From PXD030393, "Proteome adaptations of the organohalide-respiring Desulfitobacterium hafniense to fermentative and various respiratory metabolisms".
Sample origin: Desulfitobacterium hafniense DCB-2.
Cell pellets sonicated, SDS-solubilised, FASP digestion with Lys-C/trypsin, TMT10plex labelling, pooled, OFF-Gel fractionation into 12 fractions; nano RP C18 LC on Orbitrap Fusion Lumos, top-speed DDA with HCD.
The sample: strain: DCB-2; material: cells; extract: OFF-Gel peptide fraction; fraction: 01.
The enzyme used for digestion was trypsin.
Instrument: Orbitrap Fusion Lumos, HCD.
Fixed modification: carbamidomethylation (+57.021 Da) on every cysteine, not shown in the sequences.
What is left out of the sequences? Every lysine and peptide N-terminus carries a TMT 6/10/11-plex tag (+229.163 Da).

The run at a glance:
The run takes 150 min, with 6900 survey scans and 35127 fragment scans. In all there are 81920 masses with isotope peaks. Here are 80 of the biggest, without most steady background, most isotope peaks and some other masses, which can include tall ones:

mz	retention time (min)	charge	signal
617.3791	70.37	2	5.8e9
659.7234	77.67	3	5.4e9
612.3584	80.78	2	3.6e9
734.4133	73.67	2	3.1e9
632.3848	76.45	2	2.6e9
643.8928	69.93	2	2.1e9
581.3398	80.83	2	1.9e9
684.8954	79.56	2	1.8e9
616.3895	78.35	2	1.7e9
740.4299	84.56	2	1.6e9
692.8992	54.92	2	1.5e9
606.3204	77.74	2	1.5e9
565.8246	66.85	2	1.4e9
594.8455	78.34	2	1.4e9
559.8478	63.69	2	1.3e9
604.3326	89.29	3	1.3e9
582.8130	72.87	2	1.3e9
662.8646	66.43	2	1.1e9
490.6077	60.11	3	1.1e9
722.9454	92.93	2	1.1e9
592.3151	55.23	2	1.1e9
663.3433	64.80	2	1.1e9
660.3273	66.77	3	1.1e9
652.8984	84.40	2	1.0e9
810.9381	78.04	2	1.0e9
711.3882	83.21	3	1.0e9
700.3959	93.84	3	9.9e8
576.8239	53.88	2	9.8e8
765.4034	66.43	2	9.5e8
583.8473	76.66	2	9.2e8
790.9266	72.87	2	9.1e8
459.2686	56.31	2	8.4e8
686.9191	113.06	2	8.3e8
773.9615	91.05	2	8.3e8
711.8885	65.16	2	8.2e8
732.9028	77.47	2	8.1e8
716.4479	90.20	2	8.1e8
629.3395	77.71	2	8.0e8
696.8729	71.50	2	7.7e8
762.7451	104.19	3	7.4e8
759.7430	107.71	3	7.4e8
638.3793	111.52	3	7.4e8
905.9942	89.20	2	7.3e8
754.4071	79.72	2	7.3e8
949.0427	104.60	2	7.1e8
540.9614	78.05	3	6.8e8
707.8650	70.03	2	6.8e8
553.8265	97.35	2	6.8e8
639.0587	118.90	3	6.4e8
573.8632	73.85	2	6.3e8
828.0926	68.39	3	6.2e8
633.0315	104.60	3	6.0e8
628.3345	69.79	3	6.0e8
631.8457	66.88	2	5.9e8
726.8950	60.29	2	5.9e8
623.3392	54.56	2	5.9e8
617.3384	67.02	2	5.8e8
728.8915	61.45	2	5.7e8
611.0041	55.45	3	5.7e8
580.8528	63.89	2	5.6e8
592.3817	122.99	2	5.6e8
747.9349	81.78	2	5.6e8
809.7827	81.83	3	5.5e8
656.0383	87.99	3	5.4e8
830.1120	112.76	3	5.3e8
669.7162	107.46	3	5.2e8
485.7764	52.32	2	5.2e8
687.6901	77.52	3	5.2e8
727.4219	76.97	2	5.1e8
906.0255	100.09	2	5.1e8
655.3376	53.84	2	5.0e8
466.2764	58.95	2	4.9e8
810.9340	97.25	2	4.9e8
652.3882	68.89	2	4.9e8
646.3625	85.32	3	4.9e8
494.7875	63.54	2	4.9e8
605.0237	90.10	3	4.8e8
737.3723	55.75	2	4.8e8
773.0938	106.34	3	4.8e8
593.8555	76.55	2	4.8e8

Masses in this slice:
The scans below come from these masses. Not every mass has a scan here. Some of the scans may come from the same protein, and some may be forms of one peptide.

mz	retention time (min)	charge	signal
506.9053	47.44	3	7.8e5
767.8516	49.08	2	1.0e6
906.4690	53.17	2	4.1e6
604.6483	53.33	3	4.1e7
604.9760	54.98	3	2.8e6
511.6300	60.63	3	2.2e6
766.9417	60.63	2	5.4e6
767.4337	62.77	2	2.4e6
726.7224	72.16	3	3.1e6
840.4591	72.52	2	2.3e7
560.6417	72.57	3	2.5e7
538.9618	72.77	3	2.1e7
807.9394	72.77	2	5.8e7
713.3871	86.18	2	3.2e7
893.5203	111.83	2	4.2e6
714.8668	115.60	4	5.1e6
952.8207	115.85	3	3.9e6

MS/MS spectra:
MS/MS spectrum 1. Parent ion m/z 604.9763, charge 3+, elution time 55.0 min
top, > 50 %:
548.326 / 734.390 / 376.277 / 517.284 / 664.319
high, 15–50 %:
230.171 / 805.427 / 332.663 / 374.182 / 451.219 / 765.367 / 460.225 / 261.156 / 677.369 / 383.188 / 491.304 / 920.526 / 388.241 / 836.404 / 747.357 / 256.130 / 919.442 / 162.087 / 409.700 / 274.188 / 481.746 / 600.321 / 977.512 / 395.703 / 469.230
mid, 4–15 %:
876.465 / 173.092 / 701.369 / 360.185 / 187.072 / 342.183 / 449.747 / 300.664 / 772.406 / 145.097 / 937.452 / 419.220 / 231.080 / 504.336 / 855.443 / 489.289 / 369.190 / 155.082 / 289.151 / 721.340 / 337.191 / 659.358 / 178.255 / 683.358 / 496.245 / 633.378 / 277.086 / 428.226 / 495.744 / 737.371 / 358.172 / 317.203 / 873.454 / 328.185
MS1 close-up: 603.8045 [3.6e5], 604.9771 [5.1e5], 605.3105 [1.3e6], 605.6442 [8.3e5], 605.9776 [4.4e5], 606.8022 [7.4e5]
Fragment assignments: 376.277 = y1; 491.304 = y2; 548.326 = y3; 677.369 = y4; 734.390 = y5; 805.427 = y6; 876.465 = y7; 977.512 = y8; 317.203 = b1; 388.241 = b2; 517.284 = b3; 664.319 = b4; 765.367 = b5; 836.404 = b6; 937.452 = b7; 659.358 = y4-H2O; 600.321 = b4-CH4SO; 701.369 = b5-CH4SO; 747.357 = b5-H2O; 772.406 = b6-CH4SO; 873.454 = b7-CH4SO; 919.442 = b7-H2O; 489.289 = a3; 737.371 = a5; 145.097 = int TA-CO; 155.082 = int TA-H2O; 173.092 = int TA; 187.072 = int GQ(+0.98); 277.086 = int EM(+15.99); 230.171 = tag ion
Proposed peptides: {"SAEM(+15.99)TATAAGQ(+0.98)GDK": "99%"}
Protein: Methyl-accepting chemotaxis sensory transducer (Dhaf_1373, B8G2B1)

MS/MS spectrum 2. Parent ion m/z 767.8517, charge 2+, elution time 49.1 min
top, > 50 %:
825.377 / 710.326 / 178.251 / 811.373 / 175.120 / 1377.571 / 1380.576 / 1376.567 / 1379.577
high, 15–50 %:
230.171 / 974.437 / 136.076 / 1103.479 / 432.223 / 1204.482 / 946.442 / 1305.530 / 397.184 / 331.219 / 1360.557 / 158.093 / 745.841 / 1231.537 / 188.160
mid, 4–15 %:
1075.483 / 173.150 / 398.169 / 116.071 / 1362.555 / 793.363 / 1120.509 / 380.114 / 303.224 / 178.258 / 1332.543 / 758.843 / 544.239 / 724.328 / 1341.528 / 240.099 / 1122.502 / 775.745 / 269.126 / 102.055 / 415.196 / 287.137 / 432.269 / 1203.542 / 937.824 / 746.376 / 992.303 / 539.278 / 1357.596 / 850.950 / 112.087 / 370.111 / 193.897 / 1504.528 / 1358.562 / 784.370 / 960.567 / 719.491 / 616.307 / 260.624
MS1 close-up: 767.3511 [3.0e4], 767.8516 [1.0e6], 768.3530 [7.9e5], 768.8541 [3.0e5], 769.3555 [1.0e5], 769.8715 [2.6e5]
Fragment assignments: 175.120 = y1; 432.223 = y3; 724.328 = y5; 825.377 = y6; 1204.482 = y9; 331.219 = b1; 432.269 = b2; 710.326 = b4; 811.373 = b5; 974.437 = b6; 1103.479 = b7; 1231.537 = b8; 158.093 = y1-NH3; 287.137 = y2-NH3; 415.196 = y3-NH3; 544.239 = y4-NH3; 793.363 = b5-H2O; 303.224 = a1; 946.442 = a6; 1075.483 = a7; 1203.542 = a8; 758.843 = precursor-H2O²⁺; 380.114 = int TM(+31.99)D; 102.055 = imm(E); 112.087 = imm(R-NH3); 136.076 = imm(Y); 230.171 = tag ion
Proposed peptides: {"TTM(+31.99)DTYEQER": "85%"}
Protein: Methyl-accepting chemotaxis sensory transducer (Dhaf_1373, B8G2B1)

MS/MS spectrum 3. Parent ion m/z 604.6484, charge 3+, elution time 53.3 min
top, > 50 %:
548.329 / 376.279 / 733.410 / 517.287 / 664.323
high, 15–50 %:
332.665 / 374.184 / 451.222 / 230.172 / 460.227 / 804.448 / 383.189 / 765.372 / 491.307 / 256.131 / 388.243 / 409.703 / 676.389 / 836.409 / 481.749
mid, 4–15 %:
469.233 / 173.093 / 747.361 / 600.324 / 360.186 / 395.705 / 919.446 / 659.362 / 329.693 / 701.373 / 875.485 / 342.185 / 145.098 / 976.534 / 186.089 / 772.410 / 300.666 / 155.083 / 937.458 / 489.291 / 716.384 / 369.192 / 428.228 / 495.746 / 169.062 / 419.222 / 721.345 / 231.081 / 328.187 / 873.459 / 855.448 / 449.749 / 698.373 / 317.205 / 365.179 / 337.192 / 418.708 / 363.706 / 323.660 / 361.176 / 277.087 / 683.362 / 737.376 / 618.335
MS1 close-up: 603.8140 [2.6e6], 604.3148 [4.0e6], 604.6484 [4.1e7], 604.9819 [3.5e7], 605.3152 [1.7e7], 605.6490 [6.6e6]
Compared with scan 1, the neutral mass is about 0.98 Da lighter. The peaks in common include that scan's b3, b4, b5, b6, b7, y1, y2 and y3. Shifted by that mass: that scan's y4 to 676.389, y5 to 733.410, y6 to 804.448, y7 to 875.485, y8 to 976.534.
Fragment assignments: 376.279 = y1; 491.307 = y2; 548.329 = y3; 676.389 = y4; 733.410 = y5; 804.448 = y6; 875.485 = y7; 976.534 = y8; 317.205 = b1; 388.243 = b2; 517.287 = b3; 664.323 = b4; 765.372 = b5; 836.409 = b6; 937.458 = b7; 659.362 = y4-NH3; 329.693 = y4-H2O²⁺; 716.384 = y5-NH3; 600.324 = b4-CH4SO; 701.373 = b5-CH4SO; 747.361 = b5-H2O; 772.410 = b6-CH4SO; 873.459 = b7-CH4SO; 919.446 = b7-H2O; 489.291 = a3; 737.376 = a5; 145.098 = int TA-CO; 155.083 = int TA-H2O; 173.093 = int TA; 186.089 = int GQ; 277.087 = int EM(+15.99); 230.172 = tag ion
Proposed peptides: {"SAEM(+15.99)TATAAGQGDK": "99%"}
Protein: Methyl-accepting chemotaxis sensory transducer (Dhaf_1373, B8G2B1)

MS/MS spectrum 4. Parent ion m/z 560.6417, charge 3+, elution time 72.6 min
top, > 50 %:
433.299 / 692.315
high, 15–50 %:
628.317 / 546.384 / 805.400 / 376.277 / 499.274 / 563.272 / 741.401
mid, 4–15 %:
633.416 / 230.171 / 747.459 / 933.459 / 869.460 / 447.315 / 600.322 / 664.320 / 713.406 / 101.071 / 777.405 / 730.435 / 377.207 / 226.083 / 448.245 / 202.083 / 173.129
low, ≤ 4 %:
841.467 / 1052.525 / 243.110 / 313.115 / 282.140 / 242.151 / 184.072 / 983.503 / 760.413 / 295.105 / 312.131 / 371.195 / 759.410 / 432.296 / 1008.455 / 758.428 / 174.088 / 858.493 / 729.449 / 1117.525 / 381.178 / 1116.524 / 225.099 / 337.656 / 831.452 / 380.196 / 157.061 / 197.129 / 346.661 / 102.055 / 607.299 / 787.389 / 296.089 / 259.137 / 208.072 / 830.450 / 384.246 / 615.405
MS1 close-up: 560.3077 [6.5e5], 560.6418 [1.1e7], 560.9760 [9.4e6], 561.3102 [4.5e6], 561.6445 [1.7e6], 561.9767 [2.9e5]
Fragment assignments: 376.277 = y1; 433.299 = y2; 546.384 = y3; 633.416 = y4; 747.459 = y5; 377.207 = b1; 448.245 = b2; 563.272 = b3; 692.315 = b4; 805.400 = b5; 933.459 = b6; 615.405 = y4-H2O; 729.449 = y5-H2O; 730.435 = y5-NH3; 858.493 = y6-NH3; 384.246 = b2-CH4SO; 499.274 = b3-CH4SO; 628.317 = b4-CH4SO; 741.401 = b5-CH4SO; 787.389 = b5-H2O; 869.460 = b6-CH4SO; 983.503 = b7-CH4SO; 1116.524 = b8-H2O; 664.320 = a4; 777.405 = a5; 174.088 = int NS-CO; 184.072 = int NS-H2O; 202.083 = int NS; 242.151 = int LQ; 243.110 = int QN; 371.195 = int ELQ; 101.071 = imm(Q); 102.055 = imm(E); 230.171 = tag ion; 1117.525 = b8-H2O isotope
Proposed peptides: {"M(+15.99)ADELQNSIGK": "99%"}
Protein: Methyl-accepting chemotaxis sensory transducer (Dhaf_1373, B8G2B1)

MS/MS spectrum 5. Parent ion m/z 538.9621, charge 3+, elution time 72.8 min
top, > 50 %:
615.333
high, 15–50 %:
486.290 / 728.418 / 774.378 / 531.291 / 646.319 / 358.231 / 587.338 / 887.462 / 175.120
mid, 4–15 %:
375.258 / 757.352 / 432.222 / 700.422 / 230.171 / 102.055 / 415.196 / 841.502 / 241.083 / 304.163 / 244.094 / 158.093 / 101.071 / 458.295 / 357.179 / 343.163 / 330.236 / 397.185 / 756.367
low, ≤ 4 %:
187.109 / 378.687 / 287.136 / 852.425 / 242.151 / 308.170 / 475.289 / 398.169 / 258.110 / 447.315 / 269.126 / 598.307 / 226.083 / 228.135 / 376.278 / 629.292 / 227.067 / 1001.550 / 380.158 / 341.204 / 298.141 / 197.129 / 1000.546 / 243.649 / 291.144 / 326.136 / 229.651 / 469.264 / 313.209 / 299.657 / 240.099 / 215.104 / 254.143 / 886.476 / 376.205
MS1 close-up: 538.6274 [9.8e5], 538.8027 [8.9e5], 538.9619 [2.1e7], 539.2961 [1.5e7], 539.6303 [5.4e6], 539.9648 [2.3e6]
Fragment assignments: 175.120 = y1; 304.163 = y2; 432.222 = y3; 531.291 = y4; 646.319 = y5; 774.378 = y6; 887.462 = y7; 1000.546 = y8; 358.231 = b1; 486.290 = b2; 615.333 = b3; 728.418 = b4; 841.502 = b5; 158.093 = y1-NH3; 287.136 = y2-NH3; 415.196 = y3-NH3; 629.292 = y5-NH3; 756.367 = y6-H2O; 757.352 = y6-NH3; 378.687 = y6-H2O²⁺; 469.264 = b2-NH3; 598.307 = b3-NH3; 330.236 = a1; 458.295 = a2; 587.338 = a3; 700.422 = a4; 187.109 = int DV-CO; 215.104 = int DV; 228.135 = int VQ; 240.099 = int QE-H2O; 242.151 = int LQ; 244.094 = int QD; 258.110 = int QE; 343.163 = int QDV; 357.179 = int LQD; 101.071 = imm(Q); 102.055 = imm(E); 230.171 = tag ion; 1001.550 = y8 isotope
Proposed peptides: {"QQEILQDVQER": "99%"}
Protein: Methyl-accepting chemotaxis sensory transducer (Dhaf_1373, B8G2B1)

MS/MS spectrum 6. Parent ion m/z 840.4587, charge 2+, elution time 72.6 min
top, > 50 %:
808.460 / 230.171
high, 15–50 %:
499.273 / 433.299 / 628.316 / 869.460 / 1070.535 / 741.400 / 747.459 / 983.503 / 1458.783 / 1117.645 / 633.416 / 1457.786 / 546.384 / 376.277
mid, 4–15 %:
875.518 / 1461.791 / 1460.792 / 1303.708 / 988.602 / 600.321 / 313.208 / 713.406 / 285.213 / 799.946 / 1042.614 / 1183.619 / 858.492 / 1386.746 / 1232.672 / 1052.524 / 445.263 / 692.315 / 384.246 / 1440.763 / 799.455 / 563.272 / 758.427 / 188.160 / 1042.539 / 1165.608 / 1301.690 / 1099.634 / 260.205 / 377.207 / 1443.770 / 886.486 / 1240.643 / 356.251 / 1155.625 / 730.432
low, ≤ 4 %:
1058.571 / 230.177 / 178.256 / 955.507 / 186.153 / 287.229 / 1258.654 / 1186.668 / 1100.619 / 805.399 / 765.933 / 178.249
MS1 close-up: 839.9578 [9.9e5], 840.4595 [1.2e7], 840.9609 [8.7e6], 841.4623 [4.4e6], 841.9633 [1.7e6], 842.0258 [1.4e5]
Same neutral mass as scan 4, in a different charge state and at about the same time. The peaks in common include scan 4's b3, b4, b5, y1, y2, y3, y4 and y5.
Fragment assignments: 376.277 = y1; 433.299 = y2; 546.384 = y3; 633.416 = y4; 747.459 = y5; 875.518 = y6; 988.602 = y7; 1117.645 = y8; 1232.672 = y9; 1303.708 = y10; 377.207 = b1; 563.272 = b3; 692.315 = b4; 805.399 = b5; 730.432 = y5-NH3; 858.492 = y6-NH3; 1099.634 = y8-H2O; 1100.619 = y8-NH3; 384.246 = b2-CH4SO; 499.273 = b3-CH4SO; 628.316 = b4-CH4SO; 741.400 = b5-CH4SO; 869.460 = b6-CH4SO; 983.503 = b7-CH4SO; 1070.535 = b8-CH4SO; 1183.619 = b9-CH4SO; 1240.643 = b10-CH4SO; 808.460 = precursor-CH4SO²⁺; 230.171 = tag ion
Proposed peptides: {"M(+15.99)ADELQNSIGK": "99%"}
Protein: Methyl-accepting chemotaxis sensory transducer (Dhaf_1373, B8G2B1)

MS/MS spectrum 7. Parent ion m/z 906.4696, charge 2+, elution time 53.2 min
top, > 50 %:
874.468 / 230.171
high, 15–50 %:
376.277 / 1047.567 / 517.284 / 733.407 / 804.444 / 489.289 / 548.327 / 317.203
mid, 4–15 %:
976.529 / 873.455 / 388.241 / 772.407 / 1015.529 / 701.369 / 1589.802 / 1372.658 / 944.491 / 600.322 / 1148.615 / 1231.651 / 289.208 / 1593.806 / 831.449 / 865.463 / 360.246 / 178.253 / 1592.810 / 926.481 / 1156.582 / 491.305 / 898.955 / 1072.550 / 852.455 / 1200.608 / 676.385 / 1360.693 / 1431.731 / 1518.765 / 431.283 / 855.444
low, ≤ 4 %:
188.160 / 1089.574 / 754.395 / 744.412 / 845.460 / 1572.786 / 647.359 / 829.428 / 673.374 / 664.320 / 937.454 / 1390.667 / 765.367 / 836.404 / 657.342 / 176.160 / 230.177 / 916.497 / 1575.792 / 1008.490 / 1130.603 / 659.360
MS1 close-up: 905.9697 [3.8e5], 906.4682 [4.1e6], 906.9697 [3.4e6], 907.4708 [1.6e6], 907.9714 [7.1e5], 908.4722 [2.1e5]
The same neutral mass as scan 3, in a different charge state and at about the same time. The peaks in common include scan 3's b7, y1, y2, y3, y4, y5, y6 and y8.
Fragment assignments: 376.277 = y1; 491.305 = y2; 548.327 = y3; 676.385 = y4; 733.407 = y5; 804.444 = y6; 976.529 = y8; 1047.567 = y9; 1148.615 = y10; 317.203 = b1; 388.241 = b2; 517.284 = b3; 664.320 = b4; 765.367 = b5; 836.404 = b6; 937.454 = b7; 1008.490 = b8; 659.360 = y4-NH3; 1130.603 = y10-H2O; 1231.651 = y11-CH4SO; 1360.693 = y12-CH4SO; 1431.731 = y13-CH4SO; 600.322 = b4-CH4SO; 701.369 = b5-CH4SO; 772.407 = b6-CH4SO; 873.455 = b7-CH4SO; 944.491 = b8-CH4SO; 1015.529 = b9-CH4SO; 1072.550 = b10-CH4SO; 1200.608 = b11-CH4SO; 1372.658 = b13-CH4SO; 289.208 = a1; 360.246 = a2; 489.289 = a3; 874.468 = precursor-CH4SO²⁺; 230.171 = tag ion
Proposed peptides: {"SAEM(+15.99)TATAAGQGDK": "99%"}
Protein: Methyl-accepting chemotaxis sensory transducer (Dhaf_1373, B8G2B1)

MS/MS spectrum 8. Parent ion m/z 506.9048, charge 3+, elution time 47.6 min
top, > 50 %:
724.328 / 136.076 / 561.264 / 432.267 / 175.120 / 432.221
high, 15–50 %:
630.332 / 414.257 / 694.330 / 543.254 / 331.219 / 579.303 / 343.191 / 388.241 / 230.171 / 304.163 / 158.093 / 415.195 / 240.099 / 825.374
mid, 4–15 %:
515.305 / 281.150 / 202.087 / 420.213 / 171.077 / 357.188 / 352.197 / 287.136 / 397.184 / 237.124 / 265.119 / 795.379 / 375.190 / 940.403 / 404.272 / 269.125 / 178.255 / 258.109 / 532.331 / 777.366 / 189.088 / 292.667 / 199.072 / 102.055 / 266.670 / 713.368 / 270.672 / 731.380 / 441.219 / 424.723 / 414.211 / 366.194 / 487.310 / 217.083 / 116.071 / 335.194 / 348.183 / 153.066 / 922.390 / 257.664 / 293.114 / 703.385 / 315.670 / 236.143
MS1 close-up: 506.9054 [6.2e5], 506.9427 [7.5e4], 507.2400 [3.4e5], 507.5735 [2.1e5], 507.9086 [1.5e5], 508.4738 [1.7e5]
Compared with scan 2, this peptide measures about 16.00 Da lighter. The peaks in common include that scan's b1, b2, y1, y3, y5 and y6. Shifted by that mass: that scan's b4 to 694.330, b5 to 795.379.
Fragment assignments: 175.120 = y1; 304.163 = y2; 432.221 = y3; 561.264 = y4; 724.328 = y5; 825.374 = y6; 940.403 = y7; 331.219 = b1; 432.267 = b2; 579.303 = b3; 694.330 = b4; 795.379 = b5; 158.093 = y1-NH3; 287.136 = y2-NH3; 414.211 = y3-H2O; 415.195 = y3-NH3; 543.254 = y4-H2O; 922.390 = y7-H2O; 414.257 = b2-H2O; 515.305 = b3-CH4SO; 630.332 = b4-CH4SO; 731.380 = b5-CH4SO; 777.366 = b5-H2O; 404.272 = a2; 189.088 = int DT-CO; 199.072 = int DT-H2O; 217.083 = int DT; 237.124 = int TY-CO; 240.099 = int EQ-H2O; 258.109 = int EQ; 265.119 = int TY; 293.114 = int YE; 102.055 = imm(E); 136.076 = imm(Y); 230.171 = tag ion
Proposed peptides: {"TTM(+15.99)DTYEQER": "99%"}
Protein: Methyl-accepting chemotaxis sensory transducer (Dhaf_1373, B8G2B1)

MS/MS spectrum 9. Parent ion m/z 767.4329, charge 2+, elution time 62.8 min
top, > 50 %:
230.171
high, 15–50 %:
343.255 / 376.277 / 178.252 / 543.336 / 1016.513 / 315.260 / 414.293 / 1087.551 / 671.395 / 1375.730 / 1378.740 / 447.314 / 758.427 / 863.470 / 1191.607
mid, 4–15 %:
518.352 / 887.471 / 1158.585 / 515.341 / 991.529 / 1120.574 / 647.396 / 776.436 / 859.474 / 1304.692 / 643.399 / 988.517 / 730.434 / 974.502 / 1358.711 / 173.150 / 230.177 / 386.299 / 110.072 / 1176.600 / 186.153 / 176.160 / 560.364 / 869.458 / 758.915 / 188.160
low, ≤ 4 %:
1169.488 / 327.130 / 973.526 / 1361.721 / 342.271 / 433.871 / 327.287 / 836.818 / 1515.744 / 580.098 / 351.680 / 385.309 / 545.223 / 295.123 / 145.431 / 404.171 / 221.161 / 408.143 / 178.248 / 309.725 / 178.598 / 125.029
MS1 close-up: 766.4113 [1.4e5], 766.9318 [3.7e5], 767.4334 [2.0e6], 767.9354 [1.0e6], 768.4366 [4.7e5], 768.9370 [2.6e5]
Fragment assignments: 376.277 = y1; 447.314 = y2; 518.352 = y3; 647.396 = y4; 776.436 = y5; 863.470 = y6; 991.529 = y7; 1120.574 = y8; 1191.607 = y9; 343.255 = b1; 414.293 = b2; 543.336 = b3; 671.395 = b4; 758.427 = b5; 887.471 = b6; 1016.513 = b7; 1087.551 = b8; 1158.585 = b9; 973.526 = y7-H2O; 974.502 = y7-NH3; 869.458 = b6-H2O; 315.260 = a1; 386.299 = a2; 515.341 = a3; 643.399 = a4; 730.434 = a5; 859.474 = a6; 988.517 = a7; 758.915 = precursor-NH3²⁺; 230.171 = tag ion
Proposed peptides: {"LAEQSQ(+0.98)EAAK": "99%"}
Protein: Methyl-accepting chemotaxis sensory transducer (Dhaf_1373, B8G2B1)

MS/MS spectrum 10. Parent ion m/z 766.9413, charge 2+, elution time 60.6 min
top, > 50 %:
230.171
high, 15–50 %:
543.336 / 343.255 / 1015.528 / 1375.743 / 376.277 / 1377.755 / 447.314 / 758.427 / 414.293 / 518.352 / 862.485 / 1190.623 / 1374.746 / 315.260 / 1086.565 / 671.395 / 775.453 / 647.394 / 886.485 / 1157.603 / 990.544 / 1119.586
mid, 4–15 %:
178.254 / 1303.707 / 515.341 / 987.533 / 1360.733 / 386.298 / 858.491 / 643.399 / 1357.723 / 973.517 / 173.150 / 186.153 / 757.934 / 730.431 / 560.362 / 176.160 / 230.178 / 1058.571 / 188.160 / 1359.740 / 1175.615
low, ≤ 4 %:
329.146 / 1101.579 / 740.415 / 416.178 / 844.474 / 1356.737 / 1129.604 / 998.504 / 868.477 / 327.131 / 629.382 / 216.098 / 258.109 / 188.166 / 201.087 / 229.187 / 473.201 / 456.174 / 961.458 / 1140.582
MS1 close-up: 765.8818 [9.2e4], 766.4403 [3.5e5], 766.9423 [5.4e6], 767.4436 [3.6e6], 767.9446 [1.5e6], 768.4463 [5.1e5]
Relative to scan 9, the neutral mass is about 0.98 Da lighter. The peaks in common include scan 9's b2, b3, b4, b5, y1, y2, y3 and y4. Moved by the same mass: scan 9's b6 to 886.485, b7 to 1015.528, b8 to 1086.565, b9 to 1157.603, y5 to 775.453.
Fragment assignments: 376.277 = y1; 447.314 = y2; 518.352 = y3; 647.394 = y4; 775.453 = y5; 862.485 = y6; 990.544 = y7; 1119.586 = y8; 1190.623 = y9; 343.255 = b1; 414.293 = b2; 543.336 = b3; 671.395 = b4; 758.427 = b5; 886.485 = b6; 1015.528 = b7; 1086.565 = b8; 1157.603 = b9; 629.382 = y4-H2O; 844.474 = y6-H2O; 973.517 = y7-NH3; 1101.579 = y8-H2O; 740.415 = b5-H2O; 868.477 = b6-H2O; 998.504 = b7-NH3; 1140.582 = b9-NH3; 315.260 = a1; 386.298 = a2; 515.341 = a3; 643.399 = a4; 730.431 = a5; 858.491 = a6; 987.533 = a7; 1058.571 = a8; 1129.604 = a9; 757.934 = precursor-H2O²⁺; 201.087 = int AE; 216.098 = int QS; 258.109 = int EQ; 329.146 = int AEQ; 416.178 = int AEQS; 473.201 = int EQSQ; 230.171 = tag ion
Proposed peptides: {"LAEQSQEAAK": "99%"}
Protein: Methyl-accepting chemotaxis sensory transducer (Dhaf_1373, B8G2B1)

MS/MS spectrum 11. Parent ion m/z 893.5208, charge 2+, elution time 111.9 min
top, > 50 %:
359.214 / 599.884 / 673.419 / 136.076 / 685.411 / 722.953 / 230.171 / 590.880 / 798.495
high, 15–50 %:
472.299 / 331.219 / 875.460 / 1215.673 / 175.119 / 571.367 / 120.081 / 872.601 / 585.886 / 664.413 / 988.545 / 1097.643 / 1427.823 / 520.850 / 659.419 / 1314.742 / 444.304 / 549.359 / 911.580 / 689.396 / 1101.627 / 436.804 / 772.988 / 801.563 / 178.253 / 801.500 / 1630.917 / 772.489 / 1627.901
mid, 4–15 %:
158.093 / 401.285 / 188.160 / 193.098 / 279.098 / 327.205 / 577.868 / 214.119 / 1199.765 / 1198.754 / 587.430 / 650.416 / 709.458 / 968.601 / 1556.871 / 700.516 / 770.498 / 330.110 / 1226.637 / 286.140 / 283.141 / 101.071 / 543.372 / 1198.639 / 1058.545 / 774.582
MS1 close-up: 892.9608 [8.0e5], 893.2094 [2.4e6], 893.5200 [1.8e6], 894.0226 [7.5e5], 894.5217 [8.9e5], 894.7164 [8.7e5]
Fragment assignments: 175.119 = y1; 689.396 = y6; 875.460 = y8; 988.545 = y9; 1101.627 = y10; 1215.673 = y11; 1314.742 = y12; 1427.823 = y13; 359.214 = b1; 472.299 = b2; 571.367 = b3; 685.411 = b4; 798.495 = b5; 911.580 = b6; 968.601 = b7; 1097.643 = b8; 158.093 = y1-NH3; 1198.639 = y11-NH3; 331.219 = a1; 444.304 = a2; 543.372 = a3; 770.498 = a5; 214.119 = int VN; 286.140 = int GEV; 327.205 = int IVN; 101.071 = imm(Q); 230.171 = tag ion
Proposed peptides: {"EIVNLIGEVSTQVR": "99%"}
Protein: Methyl-accepting chemotaxis sensory transducer (Dhaf_1373, B8G2B1)

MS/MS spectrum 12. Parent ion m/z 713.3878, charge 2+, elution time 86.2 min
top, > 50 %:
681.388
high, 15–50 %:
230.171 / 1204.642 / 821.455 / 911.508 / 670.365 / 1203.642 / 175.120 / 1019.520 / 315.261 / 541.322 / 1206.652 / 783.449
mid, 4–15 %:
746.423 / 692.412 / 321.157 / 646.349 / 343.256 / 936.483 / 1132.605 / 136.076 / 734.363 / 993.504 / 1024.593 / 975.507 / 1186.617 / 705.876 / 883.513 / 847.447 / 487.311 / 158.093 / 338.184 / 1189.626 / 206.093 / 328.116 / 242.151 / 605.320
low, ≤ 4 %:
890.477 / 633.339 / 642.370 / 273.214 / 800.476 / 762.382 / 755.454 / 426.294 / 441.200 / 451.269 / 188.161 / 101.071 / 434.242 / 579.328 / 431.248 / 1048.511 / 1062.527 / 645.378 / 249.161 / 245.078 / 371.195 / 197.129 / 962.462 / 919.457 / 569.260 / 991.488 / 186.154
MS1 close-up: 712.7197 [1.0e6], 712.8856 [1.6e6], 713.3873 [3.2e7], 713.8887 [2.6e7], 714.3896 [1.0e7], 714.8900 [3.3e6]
Fragment assignments: 175.120 = y1; 338.184 = y2; 451.269 = y3; 579.328 = y4; 692.412 = y5; 821.455 = y6; 936.483 = y7; 343.256 = b1; 605.320 = b3; 734.363 = b4; 847.447 = b5; 975.507 = b6; 158.093 = y1-NH3; 321.157 = y2-NH3; 434.242 = y3-NH3; 919.457 = y7-NH3; 1019.520 = y8-CH4SO; 426.294 = b2-CH4SO; 541.322 = b3-CH4SO; 670.365 = b4-CH4SO; 783.449 = b5-CH4SO; 911.508 = b6-CH4SO; 1024.593 = b7-CH4SO; 315.261 = a1; 681.388 = precursor-CH4SO²⁺; 371.195 = int ELQ; 101.071 = imm(Q); 136.076 = imm(Y); 230.171 = tag ion
Proposed peptides: {"LM(+15.99)DELQIYR": "99%"}
Protein: Methyl-accepting chemotaxis sensory transducer (Dhaf_1373, B8G2B1)

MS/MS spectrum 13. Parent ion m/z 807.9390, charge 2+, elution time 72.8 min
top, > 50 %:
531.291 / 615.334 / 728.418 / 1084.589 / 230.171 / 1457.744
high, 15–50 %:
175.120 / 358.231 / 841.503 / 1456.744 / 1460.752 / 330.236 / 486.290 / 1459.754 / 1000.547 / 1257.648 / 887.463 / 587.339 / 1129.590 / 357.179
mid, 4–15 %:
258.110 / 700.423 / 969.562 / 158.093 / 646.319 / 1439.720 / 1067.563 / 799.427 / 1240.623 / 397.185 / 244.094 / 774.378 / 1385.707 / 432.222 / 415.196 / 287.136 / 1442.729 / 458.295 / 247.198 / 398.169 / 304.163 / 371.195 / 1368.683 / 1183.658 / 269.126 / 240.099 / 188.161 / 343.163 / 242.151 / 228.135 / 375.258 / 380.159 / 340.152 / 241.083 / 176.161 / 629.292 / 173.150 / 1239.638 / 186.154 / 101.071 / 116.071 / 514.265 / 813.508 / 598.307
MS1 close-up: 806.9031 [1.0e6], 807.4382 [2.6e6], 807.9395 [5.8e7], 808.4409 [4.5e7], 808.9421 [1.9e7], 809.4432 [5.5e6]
Same neutral mass as scan 5, in a different charge state and at about the same time. The peaks in common include scan 5's y1, y2, y3, y4, y5, y6, y7 and y8.
Fragment assignments: 175.120 = y1; 304.163 = y2; 432.222 = y3; 531.291 = y4; 646.319 = y5; 774.378 = y6; 887.463 = y7; 1000.547 = y8; 1129.590 = y9; 1257.648 = y10; 358.231 = b1; 486.290 = b2; 615.334 = b3; 728.418 = b4; 841.503 = b5; 969.562 = b6; 1084.589 = b7; 1183.658 = b8; 158.093 = y1-NH3; 287.136 = y2-NH3; 415.196 = y3-NH3; 514.265 = y4-NH3; 629.292 = y5-NH3; 1239.638 = y10-H2O; 1240.623 = y10-NH3; 598.307 = b3-NH3; 1067.563 = b7-NH3; 330.236 = a1; 458.295 = a2; 587.339 = a3; 700.423 = a4; 813.508 = a5; 799.427 = precursor-NH3²⁺; 228.135 = int VQ; 240.099 = int QE-H2O; 242.151 = int LQ; 244.094 = int QD; 258.110 = int QE; 343.163 = int QDV; 357.179 = int LQD; 371.195 = int QEI; 101.071 = imm(Q); 230.171 = tag ion
Proposed peptides: {"QQEILQDVQER": "99%"}
Protein: Methyl-accepting chemotaxis sensory transducer (Dhaf_1373, B8G2B1)

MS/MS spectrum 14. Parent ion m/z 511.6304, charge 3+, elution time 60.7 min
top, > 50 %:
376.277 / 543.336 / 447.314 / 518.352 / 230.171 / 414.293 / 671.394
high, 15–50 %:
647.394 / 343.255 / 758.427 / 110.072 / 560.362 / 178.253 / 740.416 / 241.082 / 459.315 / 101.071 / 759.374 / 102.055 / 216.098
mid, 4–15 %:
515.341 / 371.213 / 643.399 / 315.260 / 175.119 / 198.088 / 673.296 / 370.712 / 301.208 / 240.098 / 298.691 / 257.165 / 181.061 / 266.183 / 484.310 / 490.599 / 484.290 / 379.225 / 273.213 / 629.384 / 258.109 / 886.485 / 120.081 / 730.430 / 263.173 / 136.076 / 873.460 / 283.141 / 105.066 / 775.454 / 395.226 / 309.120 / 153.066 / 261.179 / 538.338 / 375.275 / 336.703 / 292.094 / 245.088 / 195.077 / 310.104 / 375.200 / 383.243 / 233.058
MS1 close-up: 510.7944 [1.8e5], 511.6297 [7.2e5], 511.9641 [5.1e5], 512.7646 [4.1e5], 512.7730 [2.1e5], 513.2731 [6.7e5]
Same neutral mass as scan 10, at another charge and at about the same time. Shared peaks include scan 10's b4, b5, b6, y1, y2, y3, y4 and y5.
Fragment assignments: 376.277 = y1; 447.314 = y2; 518.352 = y3; 647.394 = y4; 775.454 = y5; 343.255 = b1; 414.293 = b2; 543.336 = b3; 671.394 = b4; 758.427 = b5; 886.485 = b6; 629.384 = y4-H2O; 379.225 = y5-H2O²⁺; 740.416 = b5-H2O; 315.260 = a1; 515.341 = a3; 643.399 = a4; 730.430 = a5; 198.088 = int QS-H2O; 216.098 = int QS; 240.098 = int EQ-H2O; 258.109 = int EQ; 101.071 = imm(Q); 102.055 = imm(E); 230.171 = tag ion
Proposed peptides: {"LAEQSQEAAK": "99%"}
Protein: Methyl-accepting chemotaxis sensory transducer (Dhaf_1373, B8G2B1)

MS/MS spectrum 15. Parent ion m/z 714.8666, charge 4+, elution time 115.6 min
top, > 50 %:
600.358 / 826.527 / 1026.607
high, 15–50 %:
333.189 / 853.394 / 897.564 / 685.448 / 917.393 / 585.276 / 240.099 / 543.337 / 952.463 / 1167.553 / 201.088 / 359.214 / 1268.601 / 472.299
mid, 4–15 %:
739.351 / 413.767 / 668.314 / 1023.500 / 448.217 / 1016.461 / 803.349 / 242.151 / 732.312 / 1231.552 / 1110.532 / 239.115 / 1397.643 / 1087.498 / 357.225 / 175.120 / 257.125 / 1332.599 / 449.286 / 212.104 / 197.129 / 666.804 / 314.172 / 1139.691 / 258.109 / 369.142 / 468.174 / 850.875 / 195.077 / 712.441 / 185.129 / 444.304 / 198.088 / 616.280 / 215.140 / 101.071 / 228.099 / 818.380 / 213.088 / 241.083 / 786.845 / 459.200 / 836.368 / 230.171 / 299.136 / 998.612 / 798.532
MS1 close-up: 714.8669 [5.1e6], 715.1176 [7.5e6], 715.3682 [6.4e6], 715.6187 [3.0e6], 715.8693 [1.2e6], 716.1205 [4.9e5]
Fragment assignments: 175.120 = y1; 333.189 = y3; 448.217 = y4; 585.276 = y5; 732.312 = y6; 803.349 = y7; 917.393 = y8; 459.200 = y8²⁺; 1016.461 = y9; 1087.498 = y10; 1231.552 = y12; 616.280 = y12²⁺; 1332.599 = y13; 666.804 = y13²⁺; 359.214 = b1; 472.299 = b2; 543.337 = b3; 600.358 = b4; 826.527 = b6; 897.564 = b7; 1026.607 = b8; 1139.691 = b9; 668.314 = y6-CH4SO; 739.351 = y7-CH4SO; 853.394 = y8-CH4SO; 952.463 = y9-CH4SO; 1023.500 = y10-CH4SO; 1110.532 = y11-CH4SO; 1167.553 = y12-CH4SO; 1268.601 = y13-CH4SO; 1397.643 = y14-CH4SO; 786.845 = y15-NH3²⁺; 850.875 = y16-NH3²⁺; 444.304 = a2; 798.532 = a6; 998.612 = a8; 185.129 = int IA; 201.088 = int AE; 240.099 = int QE-H2O; 242.151 = int IQ; 257.125 = int QQ; 258.109 = int QE; 314.172 = int IAE; 101.071 = imm(Q); 230.171 = tag ion
Proposed peptides: {"EIAGLIAEIQQETGSAVNAM(+15.99)HDGTR": "99%"}
Protein: Methyl-accepting chemotaxis sensory transducer (Dhaf_1373, B8G2B1)

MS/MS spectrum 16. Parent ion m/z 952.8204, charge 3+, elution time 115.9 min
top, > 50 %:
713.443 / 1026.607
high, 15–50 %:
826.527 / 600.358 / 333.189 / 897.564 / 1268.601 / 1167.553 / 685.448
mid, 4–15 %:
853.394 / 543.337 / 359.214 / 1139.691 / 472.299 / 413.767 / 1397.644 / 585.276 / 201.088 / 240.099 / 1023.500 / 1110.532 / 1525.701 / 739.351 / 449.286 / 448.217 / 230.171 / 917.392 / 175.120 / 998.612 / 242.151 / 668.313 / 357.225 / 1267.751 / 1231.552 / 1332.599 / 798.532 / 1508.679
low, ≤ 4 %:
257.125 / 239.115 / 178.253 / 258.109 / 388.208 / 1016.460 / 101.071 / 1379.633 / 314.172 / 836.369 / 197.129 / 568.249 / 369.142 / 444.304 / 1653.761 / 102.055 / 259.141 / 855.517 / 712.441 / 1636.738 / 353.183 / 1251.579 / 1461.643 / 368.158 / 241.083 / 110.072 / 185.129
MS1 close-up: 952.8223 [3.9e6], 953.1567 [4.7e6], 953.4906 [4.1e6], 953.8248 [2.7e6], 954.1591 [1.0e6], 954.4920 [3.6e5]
Same neutral mass as scan 15, in a different charge state and at about the same time. Recurring here: that scan's y1, y3, y4, y5, y8, y9, y12 and y13.
Fragment assignments: 175.120 = y1; 333.189 = y3; 448.217 = y4; 585.276 = y5; 917.392 = y8; 1016.460 = y9; 1231.552 = y12; 1332.599 = y13; 1461.643 = y14; 359.214 = b1; 472.299 = b2; 543.337 = b3; 600.358 = b4; 713.443 = b5; 826.527 = b6; 897.564 = b7; 1026.607 = b8; 1139.691 = b9; 1267.751 = b10; 259.141 = y2-NH3; 568.249 = y5-NH3; 668.313 = y6-CH4SO; 739.351 = y7-CH4SO; 853.394 = y8-CH4SO; 1023.500 = y10-CH4SO; 1110.532 = y11-CH4SO; 1167.553 = y12-CH4SO; 1268.601 = y13-CH4SO; 1397.644 = y14-CH4SO; 1525.701 = y15-CH4SO; 1653.761 = y16-CH4SO; 444.304 = a2; 685.448 = a5; 798.532 = a6; 998.612 = a8; 185.129 = int IA; 201.088 = int AE; 240.099 = int QE-H2O; 242.151 = int IQ; 257.125 = int QQ; 258.109 = int QE; 314.172 = int IAE; 101.071 = imm(Q); 102.055 = imm(E); 110.072 = imm(H); 230.171 = tag ion
Proposed peptides: {"EIAGLIAEIQQETGSAVNAM(+15.99)HDGTR": "99%"}
Protein: Methyl-accepting chemotaxis sensory transducer (Dhaf_1373, B8G2B1)

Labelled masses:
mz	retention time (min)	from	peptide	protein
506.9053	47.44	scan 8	TTM(+15.99)DTYEQER	Methyl-accepting chemotaxis sensory transducer (B8G2B1)
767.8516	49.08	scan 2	TTM(+31.99)DTYEQER	Methyl-accepting chemotaxis sensory transducer (B8G2B1)
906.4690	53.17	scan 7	SAEM(+15.99)TATAAGQGDK	Methyl-accepting chemotaxis sensory transducer (B8G2B1)
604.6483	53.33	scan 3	SAEM(+15.99)TATAAGQGDK	Methyl-accepting chemotaxis sensory transducer (B8G2B1)
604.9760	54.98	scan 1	SAEM(+15.99)TATAAGQ(+0.98)GDK	Methyl-accepting chemotaxis sensory transducer (B8G2B1)
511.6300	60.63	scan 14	LAEQSQEAAK	Methyl-accepting chemotaxis sensory transducer (B8G2B1)
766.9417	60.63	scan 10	LAEQSQEAAK	Methyl-accepting chemotaxis sensory transducer (B8G2B1)
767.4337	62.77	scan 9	LAEQSQ(+0.98)EAAK	Methyl-accepting chemotaxis sensory transducer (B8G2B1)
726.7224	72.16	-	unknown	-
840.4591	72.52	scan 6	M(+15.99)ADELQNSIGK	Methyl-accepting chemotaxis sensory transducer (B8G2B1)
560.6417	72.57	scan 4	M(+15.99)ADELQNSIGK	Methyl-accepting chemotaxis sensory transducer (B8G2B1)
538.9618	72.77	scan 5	QQEILQDVQER	Methyl-accepting chemotaxis sensory transducer (B8G2B1)
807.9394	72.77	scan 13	QQEILQDVQER	Methyl-accepting chemotaxis sensory transducer (B8G2B1)
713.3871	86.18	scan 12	LM(+15.99)DELQIYR	Methyl-accepting chemotaxis sensory transducer (B8G2B1)
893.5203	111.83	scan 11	EIVNLIGEVSTQVR	Methyl-accepting chemotaxis sensory transducer (B8G2B1)
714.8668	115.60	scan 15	EIAGLIAEIQQETGSAVNAM(+15.99)HDGTR	Methyl-accepting chemotaxis sensory transducer (B8G2B1)
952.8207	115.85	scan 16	EIAGLIAEIQQETGSAVNAM(+15.99)HDGTR	Methyl-accepting chemotaxis sensory transducer (B8G2B1)

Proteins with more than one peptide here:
- Scans 1, 2, 3, 4, 5, 6, 7, 8, 9, 10, 11, 12, 13, 14, 15 and 16: 8 peptides of Methyl-accepting chemotaxis sensory transducer (Dhaf_1373, B8G2B1). These scans cover residues 82-92, 106-115, 119-127, 341-354, 432-466, 484-497 and 558-568 of its 571 residues.